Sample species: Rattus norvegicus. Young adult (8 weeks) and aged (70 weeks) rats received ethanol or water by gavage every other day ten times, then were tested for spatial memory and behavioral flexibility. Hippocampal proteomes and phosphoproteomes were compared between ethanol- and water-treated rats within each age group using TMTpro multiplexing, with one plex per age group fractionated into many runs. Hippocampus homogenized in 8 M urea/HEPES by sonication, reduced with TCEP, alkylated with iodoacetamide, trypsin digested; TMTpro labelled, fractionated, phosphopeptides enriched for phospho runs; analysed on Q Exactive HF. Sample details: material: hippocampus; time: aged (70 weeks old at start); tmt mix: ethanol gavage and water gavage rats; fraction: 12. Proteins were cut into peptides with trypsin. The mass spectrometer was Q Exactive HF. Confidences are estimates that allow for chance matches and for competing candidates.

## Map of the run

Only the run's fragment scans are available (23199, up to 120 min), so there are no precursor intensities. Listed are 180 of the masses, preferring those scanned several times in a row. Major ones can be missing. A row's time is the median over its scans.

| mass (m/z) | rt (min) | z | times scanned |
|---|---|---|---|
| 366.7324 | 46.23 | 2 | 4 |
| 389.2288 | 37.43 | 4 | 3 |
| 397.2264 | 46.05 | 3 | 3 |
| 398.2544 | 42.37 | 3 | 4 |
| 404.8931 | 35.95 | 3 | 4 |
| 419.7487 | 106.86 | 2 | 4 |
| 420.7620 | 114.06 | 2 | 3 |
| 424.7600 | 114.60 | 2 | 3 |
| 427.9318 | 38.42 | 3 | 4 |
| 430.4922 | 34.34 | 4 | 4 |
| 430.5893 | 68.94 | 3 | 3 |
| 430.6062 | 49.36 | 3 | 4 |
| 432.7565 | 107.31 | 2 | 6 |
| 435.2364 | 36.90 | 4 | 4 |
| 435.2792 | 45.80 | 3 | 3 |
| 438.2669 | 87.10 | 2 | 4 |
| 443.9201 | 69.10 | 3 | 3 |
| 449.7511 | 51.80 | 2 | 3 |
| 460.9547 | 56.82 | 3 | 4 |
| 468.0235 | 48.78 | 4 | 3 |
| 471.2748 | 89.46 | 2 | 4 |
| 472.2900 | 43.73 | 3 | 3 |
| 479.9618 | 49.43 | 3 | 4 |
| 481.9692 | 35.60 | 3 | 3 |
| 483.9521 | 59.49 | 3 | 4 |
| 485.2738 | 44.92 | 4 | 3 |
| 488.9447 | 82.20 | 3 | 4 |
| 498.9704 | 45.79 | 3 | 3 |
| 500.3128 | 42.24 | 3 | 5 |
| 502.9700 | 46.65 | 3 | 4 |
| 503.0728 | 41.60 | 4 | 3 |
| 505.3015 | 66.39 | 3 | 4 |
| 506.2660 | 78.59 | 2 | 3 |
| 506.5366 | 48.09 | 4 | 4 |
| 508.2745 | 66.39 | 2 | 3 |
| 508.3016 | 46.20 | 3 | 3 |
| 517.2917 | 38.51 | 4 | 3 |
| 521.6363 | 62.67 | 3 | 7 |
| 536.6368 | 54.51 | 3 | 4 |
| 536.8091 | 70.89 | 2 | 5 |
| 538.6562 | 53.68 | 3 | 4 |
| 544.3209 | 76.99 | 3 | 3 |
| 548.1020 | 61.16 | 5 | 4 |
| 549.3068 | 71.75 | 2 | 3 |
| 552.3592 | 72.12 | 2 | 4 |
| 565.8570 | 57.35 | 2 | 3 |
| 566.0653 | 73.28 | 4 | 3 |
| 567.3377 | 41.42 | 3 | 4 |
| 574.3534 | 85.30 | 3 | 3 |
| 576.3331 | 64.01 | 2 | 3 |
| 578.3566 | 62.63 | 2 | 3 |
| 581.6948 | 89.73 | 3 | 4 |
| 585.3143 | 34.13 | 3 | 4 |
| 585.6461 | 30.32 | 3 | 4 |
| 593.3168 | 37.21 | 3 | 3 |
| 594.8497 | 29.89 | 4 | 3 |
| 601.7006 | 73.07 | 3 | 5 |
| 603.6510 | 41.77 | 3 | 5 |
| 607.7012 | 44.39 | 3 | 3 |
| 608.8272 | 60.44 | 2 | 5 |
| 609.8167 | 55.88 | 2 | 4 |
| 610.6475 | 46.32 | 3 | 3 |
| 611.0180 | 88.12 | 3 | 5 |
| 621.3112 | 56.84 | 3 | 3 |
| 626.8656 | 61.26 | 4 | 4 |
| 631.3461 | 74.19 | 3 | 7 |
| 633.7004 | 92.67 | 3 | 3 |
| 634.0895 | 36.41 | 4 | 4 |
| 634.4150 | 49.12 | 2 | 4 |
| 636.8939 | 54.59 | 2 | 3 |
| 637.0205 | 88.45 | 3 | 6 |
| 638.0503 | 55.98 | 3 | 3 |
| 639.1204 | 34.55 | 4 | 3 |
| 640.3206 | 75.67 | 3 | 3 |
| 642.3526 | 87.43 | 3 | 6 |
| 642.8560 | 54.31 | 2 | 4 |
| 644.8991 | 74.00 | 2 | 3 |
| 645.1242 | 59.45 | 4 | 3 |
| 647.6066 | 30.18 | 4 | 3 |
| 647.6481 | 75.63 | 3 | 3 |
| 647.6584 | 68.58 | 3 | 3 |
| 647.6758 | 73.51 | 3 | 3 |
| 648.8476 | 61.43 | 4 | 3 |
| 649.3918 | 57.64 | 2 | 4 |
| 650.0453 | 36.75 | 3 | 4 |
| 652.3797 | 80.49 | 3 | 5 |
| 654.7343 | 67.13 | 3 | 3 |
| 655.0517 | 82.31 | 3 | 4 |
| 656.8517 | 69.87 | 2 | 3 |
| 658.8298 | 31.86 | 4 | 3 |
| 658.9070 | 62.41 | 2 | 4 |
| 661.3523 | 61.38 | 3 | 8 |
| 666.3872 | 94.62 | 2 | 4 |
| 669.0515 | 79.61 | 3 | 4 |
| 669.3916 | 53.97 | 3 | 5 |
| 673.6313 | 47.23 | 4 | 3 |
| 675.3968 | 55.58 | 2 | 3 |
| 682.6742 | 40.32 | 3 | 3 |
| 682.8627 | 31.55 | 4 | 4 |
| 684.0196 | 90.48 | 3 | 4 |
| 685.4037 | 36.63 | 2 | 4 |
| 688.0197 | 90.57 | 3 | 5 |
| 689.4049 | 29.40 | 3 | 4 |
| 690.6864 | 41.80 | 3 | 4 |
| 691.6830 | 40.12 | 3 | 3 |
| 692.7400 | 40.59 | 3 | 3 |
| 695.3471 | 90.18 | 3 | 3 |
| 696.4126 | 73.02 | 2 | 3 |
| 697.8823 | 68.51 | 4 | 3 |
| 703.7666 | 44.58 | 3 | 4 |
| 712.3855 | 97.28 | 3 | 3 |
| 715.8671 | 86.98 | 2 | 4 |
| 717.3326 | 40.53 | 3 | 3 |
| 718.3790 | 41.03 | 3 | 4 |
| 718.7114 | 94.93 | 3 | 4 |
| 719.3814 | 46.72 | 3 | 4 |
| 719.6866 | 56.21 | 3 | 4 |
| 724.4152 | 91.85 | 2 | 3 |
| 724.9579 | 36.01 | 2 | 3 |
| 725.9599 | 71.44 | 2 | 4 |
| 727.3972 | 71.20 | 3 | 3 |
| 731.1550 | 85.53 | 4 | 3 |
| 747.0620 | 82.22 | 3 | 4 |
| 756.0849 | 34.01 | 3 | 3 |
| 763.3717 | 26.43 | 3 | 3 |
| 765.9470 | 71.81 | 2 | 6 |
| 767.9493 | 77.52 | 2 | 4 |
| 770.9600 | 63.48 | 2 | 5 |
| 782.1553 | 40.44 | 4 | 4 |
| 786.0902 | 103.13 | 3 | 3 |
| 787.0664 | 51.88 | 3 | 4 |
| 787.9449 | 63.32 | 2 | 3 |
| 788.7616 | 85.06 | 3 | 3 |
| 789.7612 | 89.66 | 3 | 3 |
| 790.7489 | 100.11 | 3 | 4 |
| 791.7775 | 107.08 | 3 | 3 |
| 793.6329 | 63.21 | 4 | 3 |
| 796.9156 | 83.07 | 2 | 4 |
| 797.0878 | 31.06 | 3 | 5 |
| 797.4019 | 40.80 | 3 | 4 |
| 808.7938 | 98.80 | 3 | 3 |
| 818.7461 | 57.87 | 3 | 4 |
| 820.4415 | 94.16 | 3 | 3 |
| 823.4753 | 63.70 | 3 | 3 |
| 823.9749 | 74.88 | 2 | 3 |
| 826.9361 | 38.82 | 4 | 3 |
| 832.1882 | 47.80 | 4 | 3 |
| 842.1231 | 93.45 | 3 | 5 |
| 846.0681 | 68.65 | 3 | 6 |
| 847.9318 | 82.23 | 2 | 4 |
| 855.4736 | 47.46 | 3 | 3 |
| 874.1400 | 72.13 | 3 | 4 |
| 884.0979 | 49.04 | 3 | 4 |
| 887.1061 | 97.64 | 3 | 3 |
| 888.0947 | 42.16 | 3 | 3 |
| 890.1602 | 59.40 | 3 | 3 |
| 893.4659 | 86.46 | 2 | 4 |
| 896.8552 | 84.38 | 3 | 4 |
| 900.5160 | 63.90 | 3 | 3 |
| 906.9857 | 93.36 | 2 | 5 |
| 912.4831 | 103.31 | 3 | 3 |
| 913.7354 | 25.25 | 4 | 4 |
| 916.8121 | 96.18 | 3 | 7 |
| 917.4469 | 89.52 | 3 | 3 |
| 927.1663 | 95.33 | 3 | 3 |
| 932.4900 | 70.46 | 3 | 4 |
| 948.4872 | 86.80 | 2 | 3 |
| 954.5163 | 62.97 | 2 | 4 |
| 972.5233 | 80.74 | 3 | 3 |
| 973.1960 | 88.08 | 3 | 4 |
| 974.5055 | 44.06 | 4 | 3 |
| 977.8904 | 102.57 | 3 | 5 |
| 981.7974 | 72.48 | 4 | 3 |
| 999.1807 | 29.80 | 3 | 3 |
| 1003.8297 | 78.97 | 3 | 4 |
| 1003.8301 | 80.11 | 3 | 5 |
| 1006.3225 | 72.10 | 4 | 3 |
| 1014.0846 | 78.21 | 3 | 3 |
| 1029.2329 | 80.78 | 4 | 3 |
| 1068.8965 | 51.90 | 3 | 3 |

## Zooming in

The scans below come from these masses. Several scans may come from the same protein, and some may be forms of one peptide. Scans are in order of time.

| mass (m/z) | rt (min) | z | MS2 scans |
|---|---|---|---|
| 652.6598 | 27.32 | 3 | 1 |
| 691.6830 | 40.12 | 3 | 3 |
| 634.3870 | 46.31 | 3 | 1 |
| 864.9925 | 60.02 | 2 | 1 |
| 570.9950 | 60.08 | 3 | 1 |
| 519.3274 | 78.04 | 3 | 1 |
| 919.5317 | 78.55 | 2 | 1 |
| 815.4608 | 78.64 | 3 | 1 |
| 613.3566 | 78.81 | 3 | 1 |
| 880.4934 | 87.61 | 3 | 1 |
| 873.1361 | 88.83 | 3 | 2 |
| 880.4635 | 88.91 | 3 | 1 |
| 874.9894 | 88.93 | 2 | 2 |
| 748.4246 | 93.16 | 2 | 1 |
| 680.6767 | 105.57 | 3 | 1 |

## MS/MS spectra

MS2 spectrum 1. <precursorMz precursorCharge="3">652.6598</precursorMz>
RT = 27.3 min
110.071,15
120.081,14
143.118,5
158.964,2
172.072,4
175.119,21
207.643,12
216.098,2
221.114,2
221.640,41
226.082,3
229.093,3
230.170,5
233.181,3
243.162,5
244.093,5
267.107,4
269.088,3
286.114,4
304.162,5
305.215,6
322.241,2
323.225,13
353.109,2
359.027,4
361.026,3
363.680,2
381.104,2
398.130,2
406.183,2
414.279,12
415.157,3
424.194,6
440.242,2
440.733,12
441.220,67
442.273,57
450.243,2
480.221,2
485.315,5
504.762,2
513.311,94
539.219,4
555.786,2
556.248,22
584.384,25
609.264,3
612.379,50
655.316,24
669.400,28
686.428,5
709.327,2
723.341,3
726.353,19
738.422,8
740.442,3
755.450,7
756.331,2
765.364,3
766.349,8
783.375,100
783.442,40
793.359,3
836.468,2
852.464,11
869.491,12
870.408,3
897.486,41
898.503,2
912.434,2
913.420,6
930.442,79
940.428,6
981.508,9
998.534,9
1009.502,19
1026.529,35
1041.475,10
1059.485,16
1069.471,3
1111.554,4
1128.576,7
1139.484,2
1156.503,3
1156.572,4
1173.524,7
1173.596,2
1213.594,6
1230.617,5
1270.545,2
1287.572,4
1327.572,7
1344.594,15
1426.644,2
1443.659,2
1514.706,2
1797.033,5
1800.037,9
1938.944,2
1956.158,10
ID: [TMTpro]-HAVGNNEFGAVDHER, 0.99
Peak annotations:
110.071 H immonium
120.081 F immonium
172.072 int GN
175.119 y1
216.098 int NE-CO
221.114 y3²⁺
221.640 b1²⁺
226.082 int NE-H2O
229.093 int NN
244.093 int NE
267.107 int HE
286.114 int GNN
304.162 y2
305.215 whole tag
363.680 y6²⁺
414.279 a1
415.157 int GNNE
424.194 y3-NH3
440.242 b6-H2O²⁺
440.733 b6-NH3²⁺
441.220 y3
442.273 b1
485.315 a2
504.762 b7-H2O²⁺
513.311 b2
539.219 y4-NH3
556.248 y4
584.384 a3
612.379 b3
655.316 y5
669.400 b4
709.327 y6-NH3
726.353 y6
755.450 a5
765.364 y7-H2O
766.349 y7-NH3
783.375 y7
783.442 b5
869.491 a6
897.486 b6
912.434 y8-H2O
913.420 y8-NH3
930.442 y8
998.534 a7
1009.502 b7-NH3
1026.529 b7
1041.475 y9-H2O
1059.485 y9
1156.503 y10-NH3
1156.572 b8-NH3
1173.524 y10
1173.596 b8
1213.594 b9-NH3
1230.617 b9
1270.545 y11-NH3
1287.572 y11
1327.572 y12-NH3
1344.594 y12
1426.644 y13-NH3
1443.659 y13
1514.706 y14

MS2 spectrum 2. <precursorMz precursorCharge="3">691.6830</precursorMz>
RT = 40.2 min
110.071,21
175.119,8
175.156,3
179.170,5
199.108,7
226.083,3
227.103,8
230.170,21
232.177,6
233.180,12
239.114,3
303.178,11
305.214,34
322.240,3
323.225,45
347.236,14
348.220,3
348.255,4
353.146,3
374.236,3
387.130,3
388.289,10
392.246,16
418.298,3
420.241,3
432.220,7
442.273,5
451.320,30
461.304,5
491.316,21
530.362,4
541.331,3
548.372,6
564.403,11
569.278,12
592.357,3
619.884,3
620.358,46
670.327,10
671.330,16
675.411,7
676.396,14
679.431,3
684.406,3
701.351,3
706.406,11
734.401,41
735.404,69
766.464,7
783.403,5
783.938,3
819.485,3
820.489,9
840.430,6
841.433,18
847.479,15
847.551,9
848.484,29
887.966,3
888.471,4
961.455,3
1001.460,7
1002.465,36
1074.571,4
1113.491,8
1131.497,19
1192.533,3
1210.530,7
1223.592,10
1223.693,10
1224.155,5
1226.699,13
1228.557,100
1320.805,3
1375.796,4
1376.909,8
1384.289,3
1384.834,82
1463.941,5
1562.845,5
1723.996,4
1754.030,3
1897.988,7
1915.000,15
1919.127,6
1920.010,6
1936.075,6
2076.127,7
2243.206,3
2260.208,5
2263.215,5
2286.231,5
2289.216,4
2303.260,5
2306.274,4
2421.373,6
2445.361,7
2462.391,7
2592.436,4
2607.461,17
ID: [TMTpro]-SVENLPEC[Carbamidomethyl]GITHEQR, 0.99
Peak annotations:
110.071 H immonium
175.119 y1
303.178 y2
305.214 whole tag
392.246 b1
432.220 y3
491.316 b2
569.278 y4
592.357 a3
620.358 b3
670.327 y5
706.406 a4
734.401 b4
783.403 y6
819.485 a5
840.430 y7
847.479 b5

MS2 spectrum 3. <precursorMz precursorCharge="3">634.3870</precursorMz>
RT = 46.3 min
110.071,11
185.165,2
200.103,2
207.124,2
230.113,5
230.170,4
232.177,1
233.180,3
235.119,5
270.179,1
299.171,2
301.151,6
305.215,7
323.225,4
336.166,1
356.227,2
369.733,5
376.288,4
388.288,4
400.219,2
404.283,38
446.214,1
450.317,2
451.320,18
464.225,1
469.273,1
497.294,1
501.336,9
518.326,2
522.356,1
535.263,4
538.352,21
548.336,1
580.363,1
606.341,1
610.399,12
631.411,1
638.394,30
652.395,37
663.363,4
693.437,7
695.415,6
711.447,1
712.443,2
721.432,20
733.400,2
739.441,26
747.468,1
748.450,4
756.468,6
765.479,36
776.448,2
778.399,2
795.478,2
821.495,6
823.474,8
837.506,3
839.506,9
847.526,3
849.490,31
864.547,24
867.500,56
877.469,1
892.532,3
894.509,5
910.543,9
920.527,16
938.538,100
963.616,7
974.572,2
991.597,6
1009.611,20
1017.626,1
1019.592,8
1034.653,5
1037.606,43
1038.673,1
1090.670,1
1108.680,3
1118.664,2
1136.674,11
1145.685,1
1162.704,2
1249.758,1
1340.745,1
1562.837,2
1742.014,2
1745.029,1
ID: [TMTpro]-VPHTQAVVLNSK[TMTpro], 0.99
Peak annotations:
110.071 H immonium
200.103 int QA
207.124 int PH-CO
230.113 int TQ
235.119 int PH
270.179 int AVV
299.171 int QAV
301.151 int TQA
305.215 whole tag
336.166 int PHT
376.288 a1
400.219 int TQAV
404.283 b1
451.320 y1
464.225 int PHTQ
501.336 b2
535.263 int PHTQA
538.352 y2
610.399 a3
638.394 b3
652.395 y3
711.447 a4
721.432 b4-H2O
739.441 b4
747.468 y4-H2O
748.450 y4-NH3
765.479 y4
839.506 a5
847.526 y5-NH3
849.490 b5-H2O
864.547 y5
867.500 b5
910.543 a6
920.527 b6-H2O
938.538 b6
963.616 y6
1009.611 a7
1017.626 y7-NH3
1019.592 b7-H2O
1034.653 y7
1037.606 b7
1108.680 a8
1118.664 b8-H2O
1136.674 b8
1145.685 y8-NH3
1162.704 y8
1249.758 b9

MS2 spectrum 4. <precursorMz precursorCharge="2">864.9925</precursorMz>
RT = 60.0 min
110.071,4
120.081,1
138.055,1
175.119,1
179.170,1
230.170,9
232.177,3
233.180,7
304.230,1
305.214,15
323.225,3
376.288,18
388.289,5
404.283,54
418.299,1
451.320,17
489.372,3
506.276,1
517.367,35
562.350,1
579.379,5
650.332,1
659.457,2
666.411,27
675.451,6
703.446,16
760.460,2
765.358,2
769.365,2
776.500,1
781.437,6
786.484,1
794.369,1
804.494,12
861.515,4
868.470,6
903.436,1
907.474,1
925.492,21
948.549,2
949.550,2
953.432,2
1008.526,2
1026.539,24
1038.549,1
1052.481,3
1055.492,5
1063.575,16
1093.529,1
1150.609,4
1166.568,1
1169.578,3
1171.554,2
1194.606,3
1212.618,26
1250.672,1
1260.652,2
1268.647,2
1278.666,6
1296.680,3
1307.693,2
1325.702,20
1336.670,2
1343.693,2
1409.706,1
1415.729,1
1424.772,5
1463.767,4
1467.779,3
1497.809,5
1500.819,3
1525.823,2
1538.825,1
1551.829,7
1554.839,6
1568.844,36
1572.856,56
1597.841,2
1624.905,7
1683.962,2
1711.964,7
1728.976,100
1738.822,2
ID: [TMTpro]-VIWTGSDSQK[TMTpro], 0.99
Peak annotations:
305.214 whole tag
376.288 a1
404.283 b1
451.320 y1
489.372 a2
517.367 b2
562.350 y2-NH3
579.379 y2
666.411 y3
675.451 a3
703.446 b3
776.500 a4
781.437 y4
786.484 b4-H2O
804.494 b4
861.515 b5
868.470 y5
907.474 y6-H2O
925.492 y6
948.549 b6
949.550 b6 isotope
1008.526 y7-H2O
1026.539 y7
1063.575 b7
1150.609 b8
1194.606 y8-H2O
1212.618 y8
1250.672 a9
1260.652 b9-H2O
1278.666 b9
1307.693 y9-H2O
1325.702 y9
1728.976 p

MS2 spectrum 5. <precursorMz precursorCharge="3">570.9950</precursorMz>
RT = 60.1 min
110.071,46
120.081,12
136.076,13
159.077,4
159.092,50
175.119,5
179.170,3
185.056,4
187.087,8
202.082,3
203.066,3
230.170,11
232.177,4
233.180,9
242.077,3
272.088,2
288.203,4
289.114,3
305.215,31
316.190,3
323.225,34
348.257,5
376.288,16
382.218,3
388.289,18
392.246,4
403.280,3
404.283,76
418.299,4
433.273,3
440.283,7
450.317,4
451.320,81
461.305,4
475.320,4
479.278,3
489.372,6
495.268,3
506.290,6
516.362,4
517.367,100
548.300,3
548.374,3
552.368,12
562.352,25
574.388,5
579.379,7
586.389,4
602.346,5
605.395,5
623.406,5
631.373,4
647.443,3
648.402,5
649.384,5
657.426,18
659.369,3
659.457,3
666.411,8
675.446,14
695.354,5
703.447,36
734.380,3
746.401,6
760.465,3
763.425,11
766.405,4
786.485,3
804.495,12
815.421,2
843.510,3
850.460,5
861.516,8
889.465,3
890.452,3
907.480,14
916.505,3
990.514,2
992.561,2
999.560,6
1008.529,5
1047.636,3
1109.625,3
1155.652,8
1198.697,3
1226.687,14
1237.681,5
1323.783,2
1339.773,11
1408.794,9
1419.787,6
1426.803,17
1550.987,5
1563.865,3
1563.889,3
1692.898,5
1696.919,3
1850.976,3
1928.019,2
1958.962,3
Compared with scan 4, the neutral mass is about 18.01 Da lighter. Shared peaks include scan 4's b1, b2, b3, b4, b5, y1, y2 and y3. Shifted by that mass: scan 4's y4 to 763.425, y5 to 850.460, y6 to 907.480, y7 to 1008.529.
ID: [TMTpro]-VIWTGSD[Dehydrated]SQK[TMTpro], 0.75 / [TMTpro]-VIWTGSDS[Dehydrated]QK[TMTpro], 0.10
Peak annotations (top candidate):
159.077 int TG
159.092 W immonium
185.056 int SD[Dehydrated]
242.077 int GSD[Dehydrated]
272.088 int SD[Dehydrated]S
305.215 whole tag
376.288 a1
382.218 y4²⁺
404.283 b1
451.320 y1
489.372 a2
517.367 b2
562.352 y2-NH3
579.379 y2
648.402 y3-H2O
649.384 y3-NH3
666.411 y3
675.446 a3
703.447 b3
746.401 y4-NH3
763.425 y4
786.485 b4-H2O
804.495 b4
843.510 b5-H2O
850.460 y5
861.516 b5
889.465 y6-H2O
890.452 y6-NH3
907.480 y6
990.514 y7-H2O
1008.529 y7

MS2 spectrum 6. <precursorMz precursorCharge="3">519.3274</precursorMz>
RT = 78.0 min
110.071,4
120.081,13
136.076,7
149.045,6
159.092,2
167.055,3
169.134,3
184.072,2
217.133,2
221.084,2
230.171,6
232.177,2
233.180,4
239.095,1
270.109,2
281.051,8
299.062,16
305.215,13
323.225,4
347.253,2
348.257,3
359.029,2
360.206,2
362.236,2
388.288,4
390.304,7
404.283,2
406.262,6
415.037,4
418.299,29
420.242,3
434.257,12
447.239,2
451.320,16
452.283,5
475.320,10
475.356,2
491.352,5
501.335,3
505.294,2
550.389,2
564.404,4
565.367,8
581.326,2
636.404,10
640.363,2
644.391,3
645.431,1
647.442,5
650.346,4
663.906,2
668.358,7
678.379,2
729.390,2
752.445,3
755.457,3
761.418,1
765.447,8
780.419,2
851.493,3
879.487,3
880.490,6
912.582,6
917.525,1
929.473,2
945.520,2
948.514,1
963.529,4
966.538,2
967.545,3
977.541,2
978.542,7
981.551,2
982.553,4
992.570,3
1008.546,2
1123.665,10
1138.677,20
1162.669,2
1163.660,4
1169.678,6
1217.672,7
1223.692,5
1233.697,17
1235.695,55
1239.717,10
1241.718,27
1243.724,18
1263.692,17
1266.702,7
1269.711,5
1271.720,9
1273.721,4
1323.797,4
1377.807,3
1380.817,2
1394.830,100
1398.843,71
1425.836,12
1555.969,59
ID: none found

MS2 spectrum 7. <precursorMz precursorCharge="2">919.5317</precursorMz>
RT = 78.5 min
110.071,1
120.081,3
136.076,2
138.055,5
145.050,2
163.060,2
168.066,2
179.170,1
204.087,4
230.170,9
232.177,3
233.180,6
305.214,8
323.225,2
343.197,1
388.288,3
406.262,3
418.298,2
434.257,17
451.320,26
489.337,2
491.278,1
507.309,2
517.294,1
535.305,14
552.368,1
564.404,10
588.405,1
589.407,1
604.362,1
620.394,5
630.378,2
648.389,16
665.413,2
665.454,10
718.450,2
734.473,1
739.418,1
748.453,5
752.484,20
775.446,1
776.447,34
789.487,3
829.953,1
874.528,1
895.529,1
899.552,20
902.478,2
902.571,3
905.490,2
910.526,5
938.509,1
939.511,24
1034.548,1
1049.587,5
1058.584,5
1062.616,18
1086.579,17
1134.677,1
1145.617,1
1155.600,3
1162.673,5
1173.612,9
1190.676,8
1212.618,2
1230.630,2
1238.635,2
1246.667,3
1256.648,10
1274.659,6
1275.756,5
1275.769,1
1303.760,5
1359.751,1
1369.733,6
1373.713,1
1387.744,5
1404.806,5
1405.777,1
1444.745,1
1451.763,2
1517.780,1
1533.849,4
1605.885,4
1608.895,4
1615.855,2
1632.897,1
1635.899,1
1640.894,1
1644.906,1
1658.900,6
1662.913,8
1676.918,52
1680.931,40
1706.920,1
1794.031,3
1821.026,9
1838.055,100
ID: [TMTpro]-ETLQYFSTLK[TMTpro], 0.99
Peak annotations:
120.081 F immonium
136.076 Y immonium
305.214 whole tag
343.197 int TLQ
406.262 a1
434.257 b1
451.320 y1
507.309 a2
517.294 b2-H2O
535.305 b2
564.404 y2
620.394 a3
630.378 b3-H2O
648.389 b3
665.454 y3
734.473 y4-H2O
748.453 a4
752.484 y4
776.447 b4
899.552 y5
910.526 p-H2O²⁺
939.511 b5
1058.584 a6
1062.616 y6
1086.579 b6
1145.617 a7
1155.600 b7-H2O
1173.612 b7
1190.676 y7
1246.667 a8
1256.648 b8-H2O
1274.659 b8
1303.760 y8
1359.751 a9
1369.733 b9-H2O
1387.744 b9
1404.806 y9
1838.055 p

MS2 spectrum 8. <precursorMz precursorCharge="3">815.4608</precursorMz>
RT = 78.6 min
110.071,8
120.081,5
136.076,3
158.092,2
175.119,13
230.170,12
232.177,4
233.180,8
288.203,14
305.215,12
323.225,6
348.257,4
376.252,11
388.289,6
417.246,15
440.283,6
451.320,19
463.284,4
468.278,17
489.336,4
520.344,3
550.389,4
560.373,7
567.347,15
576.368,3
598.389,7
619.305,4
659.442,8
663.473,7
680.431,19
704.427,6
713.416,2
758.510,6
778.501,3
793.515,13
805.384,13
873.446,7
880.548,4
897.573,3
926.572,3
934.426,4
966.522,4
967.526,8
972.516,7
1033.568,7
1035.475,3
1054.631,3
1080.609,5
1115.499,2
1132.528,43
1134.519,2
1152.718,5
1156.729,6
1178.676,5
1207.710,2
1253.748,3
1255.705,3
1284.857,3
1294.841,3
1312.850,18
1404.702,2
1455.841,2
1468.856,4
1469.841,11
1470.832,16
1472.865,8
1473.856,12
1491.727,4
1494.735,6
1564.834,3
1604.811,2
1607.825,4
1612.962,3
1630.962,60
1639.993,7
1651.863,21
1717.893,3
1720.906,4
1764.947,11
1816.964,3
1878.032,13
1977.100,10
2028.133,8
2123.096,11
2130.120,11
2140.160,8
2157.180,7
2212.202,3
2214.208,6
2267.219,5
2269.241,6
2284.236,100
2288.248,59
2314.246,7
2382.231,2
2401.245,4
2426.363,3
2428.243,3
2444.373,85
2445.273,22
ID: [TMTpro]-YVLISK[TMTpro]PTEWSDELR, 0.99
Peak annotations:
136.076 Y immonium
158.092 y1-NH3
175.119 y1
288.203 y2
305.215 whole tag
417.246 y3
440.283 a1
468.278 b1
567.347 b2
619.305 y5
680.431 b3
793.515 b4
805.384 y6
880.548 b5
934.426 y7
1035.475 y8
1115.499 y9-NH3
1132.528 y9
1284.857 a6
1294.841 b6-H2O
1312.850 b6
1564.834 y10
1639.993 b9
1651.863 y11
1764.947 y12
1878.032 y13
1977.100 y14
2028.133 b12
2140.160 b13-NH3
2157.180 b13
2444.373 p

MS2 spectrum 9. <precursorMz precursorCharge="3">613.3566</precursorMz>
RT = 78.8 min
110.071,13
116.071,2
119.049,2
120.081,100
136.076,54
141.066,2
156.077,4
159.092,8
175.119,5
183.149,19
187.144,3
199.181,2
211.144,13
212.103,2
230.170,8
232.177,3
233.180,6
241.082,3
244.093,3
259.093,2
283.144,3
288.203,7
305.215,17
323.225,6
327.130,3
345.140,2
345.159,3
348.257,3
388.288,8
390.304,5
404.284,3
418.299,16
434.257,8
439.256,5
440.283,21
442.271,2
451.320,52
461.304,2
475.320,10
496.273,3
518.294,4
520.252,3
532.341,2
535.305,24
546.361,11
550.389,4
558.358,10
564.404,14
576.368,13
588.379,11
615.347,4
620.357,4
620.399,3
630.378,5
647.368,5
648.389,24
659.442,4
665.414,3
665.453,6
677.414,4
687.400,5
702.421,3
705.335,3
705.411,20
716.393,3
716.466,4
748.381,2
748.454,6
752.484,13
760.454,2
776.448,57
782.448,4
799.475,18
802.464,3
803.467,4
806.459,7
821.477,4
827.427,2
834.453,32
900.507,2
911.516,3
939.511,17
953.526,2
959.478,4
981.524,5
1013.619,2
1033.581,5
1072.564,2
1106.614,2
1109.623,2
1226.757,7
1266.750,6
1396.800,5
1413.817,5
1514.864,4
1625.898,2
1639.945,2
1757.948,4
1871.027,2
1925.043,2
Same neutral mass as scan 7, in a different charge state and at about the same time. The peaks in common include that scan's b2, b3, b4, b5, y1, y2, y3 and y4.
ID: [TMTpro]-ETLQYFSTLK[TMTpro], 0.99
Peak annotations:
120.081 F immonium
136.076 Y immonium
305.215 whole tag
434.257 b1
451.320 y1
535.305 b2
564.404 y2
620.399 a3
630.378 b3-H2O
648.389 b3
665.453 y3
748.454 a4
752.484 y4
776.448 b4
911.516 a5
939.511 b5

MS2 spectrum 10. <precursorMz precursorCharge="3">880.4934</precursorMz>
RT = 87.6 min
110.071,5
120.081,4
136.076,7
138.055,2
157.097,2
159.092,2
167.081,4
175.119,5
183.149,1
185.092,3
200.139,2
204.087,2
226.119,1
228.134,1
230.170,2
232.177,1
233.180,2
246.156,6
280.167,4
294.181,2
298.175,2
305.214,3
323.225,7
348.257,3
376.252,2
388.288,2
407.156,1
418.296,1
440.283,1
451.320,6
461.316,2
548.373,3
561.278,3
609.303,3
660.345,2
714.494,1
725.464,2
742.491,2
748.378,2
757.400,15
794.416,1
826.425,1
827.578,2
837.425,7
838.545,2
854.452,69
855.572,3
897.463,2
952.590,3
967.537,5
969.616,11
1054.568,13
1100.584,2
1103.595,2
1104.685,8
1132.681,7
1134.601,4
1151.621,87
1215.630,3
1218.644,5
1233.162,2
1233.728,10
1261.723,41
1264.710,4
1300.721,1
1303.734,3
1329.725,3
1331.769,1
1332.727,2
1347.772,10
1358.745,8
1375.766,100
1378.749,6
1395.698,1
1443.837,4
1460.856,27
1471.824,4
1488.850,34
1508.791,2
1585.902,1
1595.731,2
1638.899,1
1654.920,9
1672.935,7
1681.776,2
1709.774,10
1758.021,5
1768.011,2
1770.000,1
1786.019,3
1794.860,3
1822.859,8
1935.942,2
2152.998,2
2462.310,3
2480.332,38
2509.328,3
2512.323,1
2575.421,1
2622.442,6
ID: [TMTpro]-RPALLNYENLPSLPPVWEAR, 0.99
Peak annotations:
136.076 Y immonium
157.097 int PS-CO
159.092 W immonium
167.081 int PS-H2O
175.119 y1
185.092 int PS
200.139 int LN-CO
228.134 int LN
246.156 y2
280.167 int LPS-H2O
294.181 int PPV
298.175 int LPS
305.214 whole tag
407.156 int NYE
461.316 b1
561.278 y4
609.303 int PPVWE
660.345 y5
714.494 a4
725.464 b4-NH3
742.491 b4
757.400 y6
827.578 a5
837.425 y7-NH3
838.545 b5-NH3
854.452 y7
855.572 b5
952.590 b6-NH3
967.537 y8
969.616 b6
1054.568 y9
1104.685 a7
1132.681 b7
1134.601 y10-NH3
1151.621 y10
1233.728 a8
1261.723 b8
1264.710 y11
1347.772 a9
1358.745 b9-NH3
1375.766 b9
1378.749 y12
1460.856 a10
1471.824 b10-NH3
1488.850 b10
1585.902 b11
1654.920 b12-H2O
1672.935 b12
1758.021 a13
1768.011 b13-H2O
1786.019 b13

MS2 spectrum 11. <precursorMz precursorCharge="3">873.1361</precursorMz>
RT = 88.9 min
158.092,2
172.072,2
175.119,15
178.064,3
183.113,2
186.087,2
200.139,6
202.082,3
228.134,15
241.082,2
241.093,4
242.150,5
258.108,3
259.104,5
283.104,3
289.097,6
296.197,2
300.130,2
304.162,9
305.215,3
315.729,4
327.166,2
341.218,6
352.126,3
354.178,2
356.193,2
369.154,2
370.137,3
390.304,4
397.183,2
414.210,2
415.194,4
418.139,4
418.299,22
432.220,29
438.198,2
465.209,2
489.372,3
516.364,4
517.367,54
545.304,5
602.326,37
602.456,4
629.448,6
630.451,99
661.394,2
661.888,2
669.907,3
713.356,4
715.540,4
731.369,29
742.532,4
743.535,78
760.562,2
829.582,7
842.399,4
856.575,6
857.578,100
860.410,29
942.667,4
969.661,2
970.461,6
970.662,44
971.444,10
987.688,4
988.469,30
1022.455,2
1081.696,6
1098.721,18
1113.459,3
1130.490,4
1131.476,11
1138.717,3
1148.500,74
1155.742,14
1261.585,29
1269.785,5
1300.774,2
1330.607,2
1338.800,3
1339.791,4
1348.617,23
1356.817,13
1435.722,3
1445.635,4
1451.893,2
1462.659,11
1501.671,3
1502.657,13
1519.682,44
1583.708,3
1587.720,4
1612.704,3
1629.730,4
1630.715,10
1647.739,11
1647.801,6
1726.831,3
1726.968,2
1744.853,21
ID: [TMTpro]-LVLLNLQGNSLC[Carbamidomethyl]QEEGIQER, 0.99
Peak annotations:
158.092 y1-NH3
172.072 int GN
175.119 y1
186.087 int QG
200.139 int LN-CO
202.082 int NS
228.134 int LN
241.093 int GNS-H2O
242.150 int LQ
258.108 int QE
259.104 int GNS
289.097 int C[Carbamidomethyl]Q
300.130 int QGN
304.162 y2
305.215 whole tag
341.218 int LLN
356.193 int NLQ
390.304 a1
414.210 y3-H2O
415.194 y3-NH3
418.139 int C[Carbamidomethyl]QE
418.299 b1
432.220 y3
489.372 a2
517.367 b2
545.304 y4
602.326 y5
602.456 a3
630.451 b3
713.356 y6-H2O
715.540 a4
731.369 y6
743.535 b4
829.582 a5
842.399 y7-H2O
857.578 b5
860.410 y7
942.667 a6
970.461 y8-H2O
970.662 b6
971.444 y8-NH3
988.469 y8
1081.696 b7-NH3
1098.721 b7
1130.490 y9-H2O
1131.476 y9-NH3
1138.717 b8-NH3
1148.500 y9
1155.742 b8
1261.585 y10
1269.785 b9
1330.607 y11-H2O
1338.800 b10-H2O
1339.791 b10-NH3
1348.617 y11
1356.817 b10
1445.635 y12-NH3
1451.893 b11-H2O
1462.659 y12
1501.671 y13-H2O
1502.657 y13-NH3
1519.682 y13
1629.730 y14-H2O
1630.715 y14-NH3
1647.739 y14

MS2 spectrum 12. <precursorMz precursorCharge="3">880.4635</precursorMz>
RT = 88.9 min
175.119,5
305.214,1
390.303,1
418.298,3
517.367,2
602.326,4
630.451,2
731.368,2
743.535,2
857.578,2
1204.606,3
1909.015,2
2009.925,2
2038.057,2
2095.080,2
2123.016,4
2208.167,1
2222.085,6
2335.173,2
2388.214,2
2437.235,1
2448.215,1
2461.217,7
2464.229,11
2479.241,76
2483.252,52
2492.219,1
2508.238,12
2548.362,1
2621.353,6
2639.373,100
ID: [TMTpro]-LVLLNLQGNSLC[Carbamidomethyl]QEEGIQER and a sodium ion in place of a proton (+21.982 Da), position not fixed by the fragments, 0.40
Peak annotations:
175.119 y1
305.214 whole tag
390.303 a1
418.298 b1
517.367 b2
602.326 y5
630.451 b3
731.368 y6
743.535 b4
857.578 b5
1909.015 b14
2009.925 y17
2038.057 b15
2095.080 b16
2123.016 y18
2208.167 b17
2222.085 y19
2639.373 p

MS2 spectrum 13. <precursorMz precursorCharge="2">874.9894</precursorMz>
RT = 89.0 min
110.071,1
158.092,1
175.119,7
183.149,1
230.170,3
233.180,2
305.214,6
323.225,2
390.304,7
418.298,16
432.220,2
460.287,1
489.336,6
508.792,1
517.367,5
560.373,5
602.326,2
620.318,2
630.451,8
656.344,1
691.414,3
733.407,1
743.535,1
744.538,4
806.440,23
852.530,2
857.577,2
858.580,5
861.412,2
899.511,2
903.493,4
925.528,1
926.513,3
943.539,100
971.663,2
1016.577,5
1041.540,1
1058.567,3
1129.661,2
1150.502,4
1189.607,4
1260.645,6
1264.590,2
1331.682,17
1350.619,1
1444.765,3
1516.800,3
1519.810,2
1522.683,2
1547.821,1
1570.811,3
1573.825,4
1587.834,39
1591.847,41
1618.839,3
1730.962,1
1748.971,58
ID: [TMTpro]-IAAMDPIIC[Carbamidomethyl]TALR, 0.99
Peak annotations:
158.092 y1-NH3
175.119 y1
305.214 whole tag
390.304 a1
418.298 b1
460.287 y4
489.336 b2
560.373 b3
620.318 y5
656.344 int PIIC[Carbamidomethyl]TA
691.414 b4
733.407 y6
806.440 b5
903.493 b6
925.528 y8-H2O
926.513 y8-NH3
943.539 y8
1016.577 b7
1041.540 y9-NH3
1058.567 y9
1129.661 b8
1189.607 y10
1260.645 y11
1331.682 y12
1748.971 p

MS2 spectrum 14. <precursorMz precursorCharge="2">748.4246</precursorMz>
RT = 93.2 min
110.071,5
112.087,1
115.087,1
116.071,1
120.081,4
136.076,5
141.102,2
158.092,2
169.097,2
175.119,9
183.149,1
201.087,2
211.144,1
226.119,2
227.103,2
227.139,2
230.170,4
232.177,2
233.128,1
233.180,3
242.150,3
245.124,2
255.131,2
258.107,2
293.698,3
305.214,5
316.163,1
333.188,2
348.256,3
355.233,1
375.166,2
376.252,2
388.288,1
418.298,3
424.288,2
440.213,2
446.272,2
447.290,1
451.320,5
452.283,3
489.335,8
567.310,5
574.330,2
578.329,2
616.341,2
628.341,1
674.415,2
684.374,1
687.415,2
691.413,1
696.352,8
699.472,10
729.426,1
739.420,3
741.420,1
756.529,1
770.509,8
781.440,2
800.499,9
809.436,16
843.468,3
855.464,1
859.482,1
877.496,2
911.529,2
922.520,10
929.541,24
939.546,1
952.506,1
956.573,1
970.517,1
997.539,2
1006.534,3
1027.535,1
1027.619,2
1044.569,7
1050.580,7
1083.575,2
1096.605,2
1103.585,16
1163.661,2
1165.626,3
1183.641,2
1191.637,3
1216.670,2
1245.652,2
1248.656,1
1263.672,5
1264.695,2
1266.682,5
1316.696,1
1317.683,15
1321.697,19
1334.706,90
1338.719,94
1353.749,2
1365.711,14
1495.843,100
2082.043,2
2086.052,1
ID: [TMTpro]-FDELLQLASR, 0.99
Peak annotations:
112.087 R-NH3 immonium
120.081 F immonium
158.092 y1-NH3
175.119 y1
245.124 y2-NH3
305.214 whole tag
316.163 y3-NH3
333.188 y3
424.288 a1
446.272 y4
452.283 b1
567.310 b2
574.330 y5
687.415 y6
696.352 b3
739.420 p-H2O²⁺
781.440 a4
800.499 y7
809.436 b4
911.529 y8-H2O
922.520 b5
929.541 y8
1027.535 y9-NH3
1044.569 y9
1050.580 b6
1163.661 b7
1495.843 p

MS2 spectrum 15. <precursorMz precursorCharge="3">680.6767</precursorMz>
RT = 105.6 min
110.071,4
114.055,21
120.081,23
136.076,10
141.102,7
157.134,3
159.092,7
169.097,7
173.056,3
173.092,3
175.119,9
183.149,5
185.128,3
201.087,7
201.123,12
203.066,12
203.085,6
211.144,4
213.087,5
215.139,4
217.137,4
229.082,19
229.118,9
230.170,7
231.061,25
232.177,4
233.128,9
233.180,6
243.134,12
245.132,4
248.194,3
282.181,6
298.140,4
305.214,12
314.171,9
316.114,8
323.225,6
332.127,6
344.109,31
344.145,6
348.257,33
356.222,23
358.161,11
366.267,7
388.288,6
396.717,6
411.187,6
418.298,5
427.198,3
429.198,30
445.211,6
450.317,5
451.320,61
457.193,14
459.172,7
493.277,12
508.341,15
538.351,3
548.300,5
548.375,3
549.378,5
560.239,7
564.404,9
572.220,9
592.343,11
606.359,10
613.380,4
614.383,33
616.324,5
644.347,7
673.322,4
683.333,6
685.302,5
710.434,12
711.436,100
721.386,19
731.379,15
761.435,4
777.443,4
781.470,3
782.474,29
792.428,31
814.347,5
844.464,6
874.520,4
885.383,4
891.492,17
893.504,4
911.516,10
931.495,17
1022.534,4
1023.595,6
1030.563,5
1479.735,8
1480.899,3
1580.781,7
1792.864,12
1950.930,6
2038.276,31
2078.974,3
ID: [Acetyl]-ADDIDIEAMLEAPYK[TMTpro], 0.99
Peak annotations:
114.055 b1
136.076 Y immonium
201.087 a2
229.082 b2
298.140 int EAP
305.214 whole tag
314.171 int IEA
316.114 a3
332.127 int EAM
344.109 b3
344.145 int DDI
356.222 y3²⁺
358.161 int DIE
429.198 a4
445.211 int IEAM
451.320 y1
457.193 b4
459.172 int DDID
572.220 b5
614.383 y2
685.302 b6
711.436 y3
782.474 y4
814.347 b7
885.383 b8
893.504 y5-H2O
911.516 y5

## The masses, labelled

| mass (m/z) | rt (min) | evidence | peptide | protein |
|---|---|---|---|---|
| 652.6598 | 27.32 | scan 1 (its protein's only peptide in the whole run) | [TMTpro]-HAVGNNEFGAVDHER | Pdp1 (rests on one peptide) |
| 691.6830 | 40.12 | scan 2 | [TMTpro]-SVENLPEC[Carbamidomethyl]GITHEQR | Pi4kb |
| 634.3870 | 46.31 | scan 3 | [TMTpro]-VPHTQAVVLNSK[TMTpro] | Pi4kb |
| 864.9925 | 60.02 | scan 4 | [TMTpro]-VIWTGSDSQK[TMTpro] | Rabggta |
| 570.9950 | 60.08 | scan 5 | [TMTpro]-VIWTGSD[Dehydrated]SQK[TMTpro] (site uncertain) | Rabggta |
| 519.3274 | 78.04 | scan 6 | not assigned | - |
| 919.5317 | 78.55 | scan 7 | [TMTpro]-ETLQYFSTLK[TMTpro] | Rabggta |
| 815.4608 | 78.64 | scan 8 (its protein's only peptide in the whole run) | [TMTpro]-YVLISK[TMTpro]PTEWSDELR | Ubr2 (rests on one peptide) |
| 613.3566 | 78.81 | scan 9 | [TMTpro]-ETLQYFSTLK[TMTpro] | Rabggta |
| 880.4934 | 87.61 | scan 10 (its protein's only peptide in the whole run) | [TMTpro]-RPALLNYENLPSLPPVWEAR | Frs2 (rests on one peptide) |
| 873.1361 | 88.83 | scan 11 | [TMTpro]-LVLLNLQGNSLC[Carbamidomethyl]QEEGIQER | Rabggta |
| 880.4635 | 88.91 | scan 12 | [TMTpro]-LVLLNLQGNSLC[Carbamidomethyl]QEEGIQER with a sodium ion in place of a proton (+21.982 Da) (unlocalised) (only a guess) | Rabggta, if the peptide is right |
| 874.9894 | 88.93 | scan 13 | [TMTpro]-IAAMDPIIC[Carbamidomethyl]TALR | Pank4 |
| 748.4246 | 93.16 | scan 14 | [TMTpro]-FDELLQLASR | Pank4 |
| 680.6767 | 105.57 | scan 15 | [Acetyl]-ADDIDIEAMLEAPYK[TMTpro] | Rbm39 |

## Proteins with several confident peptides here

- Scans 2 and 3: 2 peptides of Phosphatidylinositol 4-kinase beta (Pi4kb, O08561). These scans cover residues 381-392 and 428-442 of its 816 residues.
- Scans 4, 5, 7, 9 and 11: 3 peptides of Geranylgeranyl transferase type-2 subunit alpha (Rabggta, Q08602). These scans cover residues 320-329, 403-412 and 535-554 of its 567 residues. Scan 12 may belong here too.
- Scans 13 and 14: 2 peptides of 4'-phosphopantetheine phosphatase (Pank4, Q923S8). These scans cover residues 235-244 and 672-684 of its 773 residues.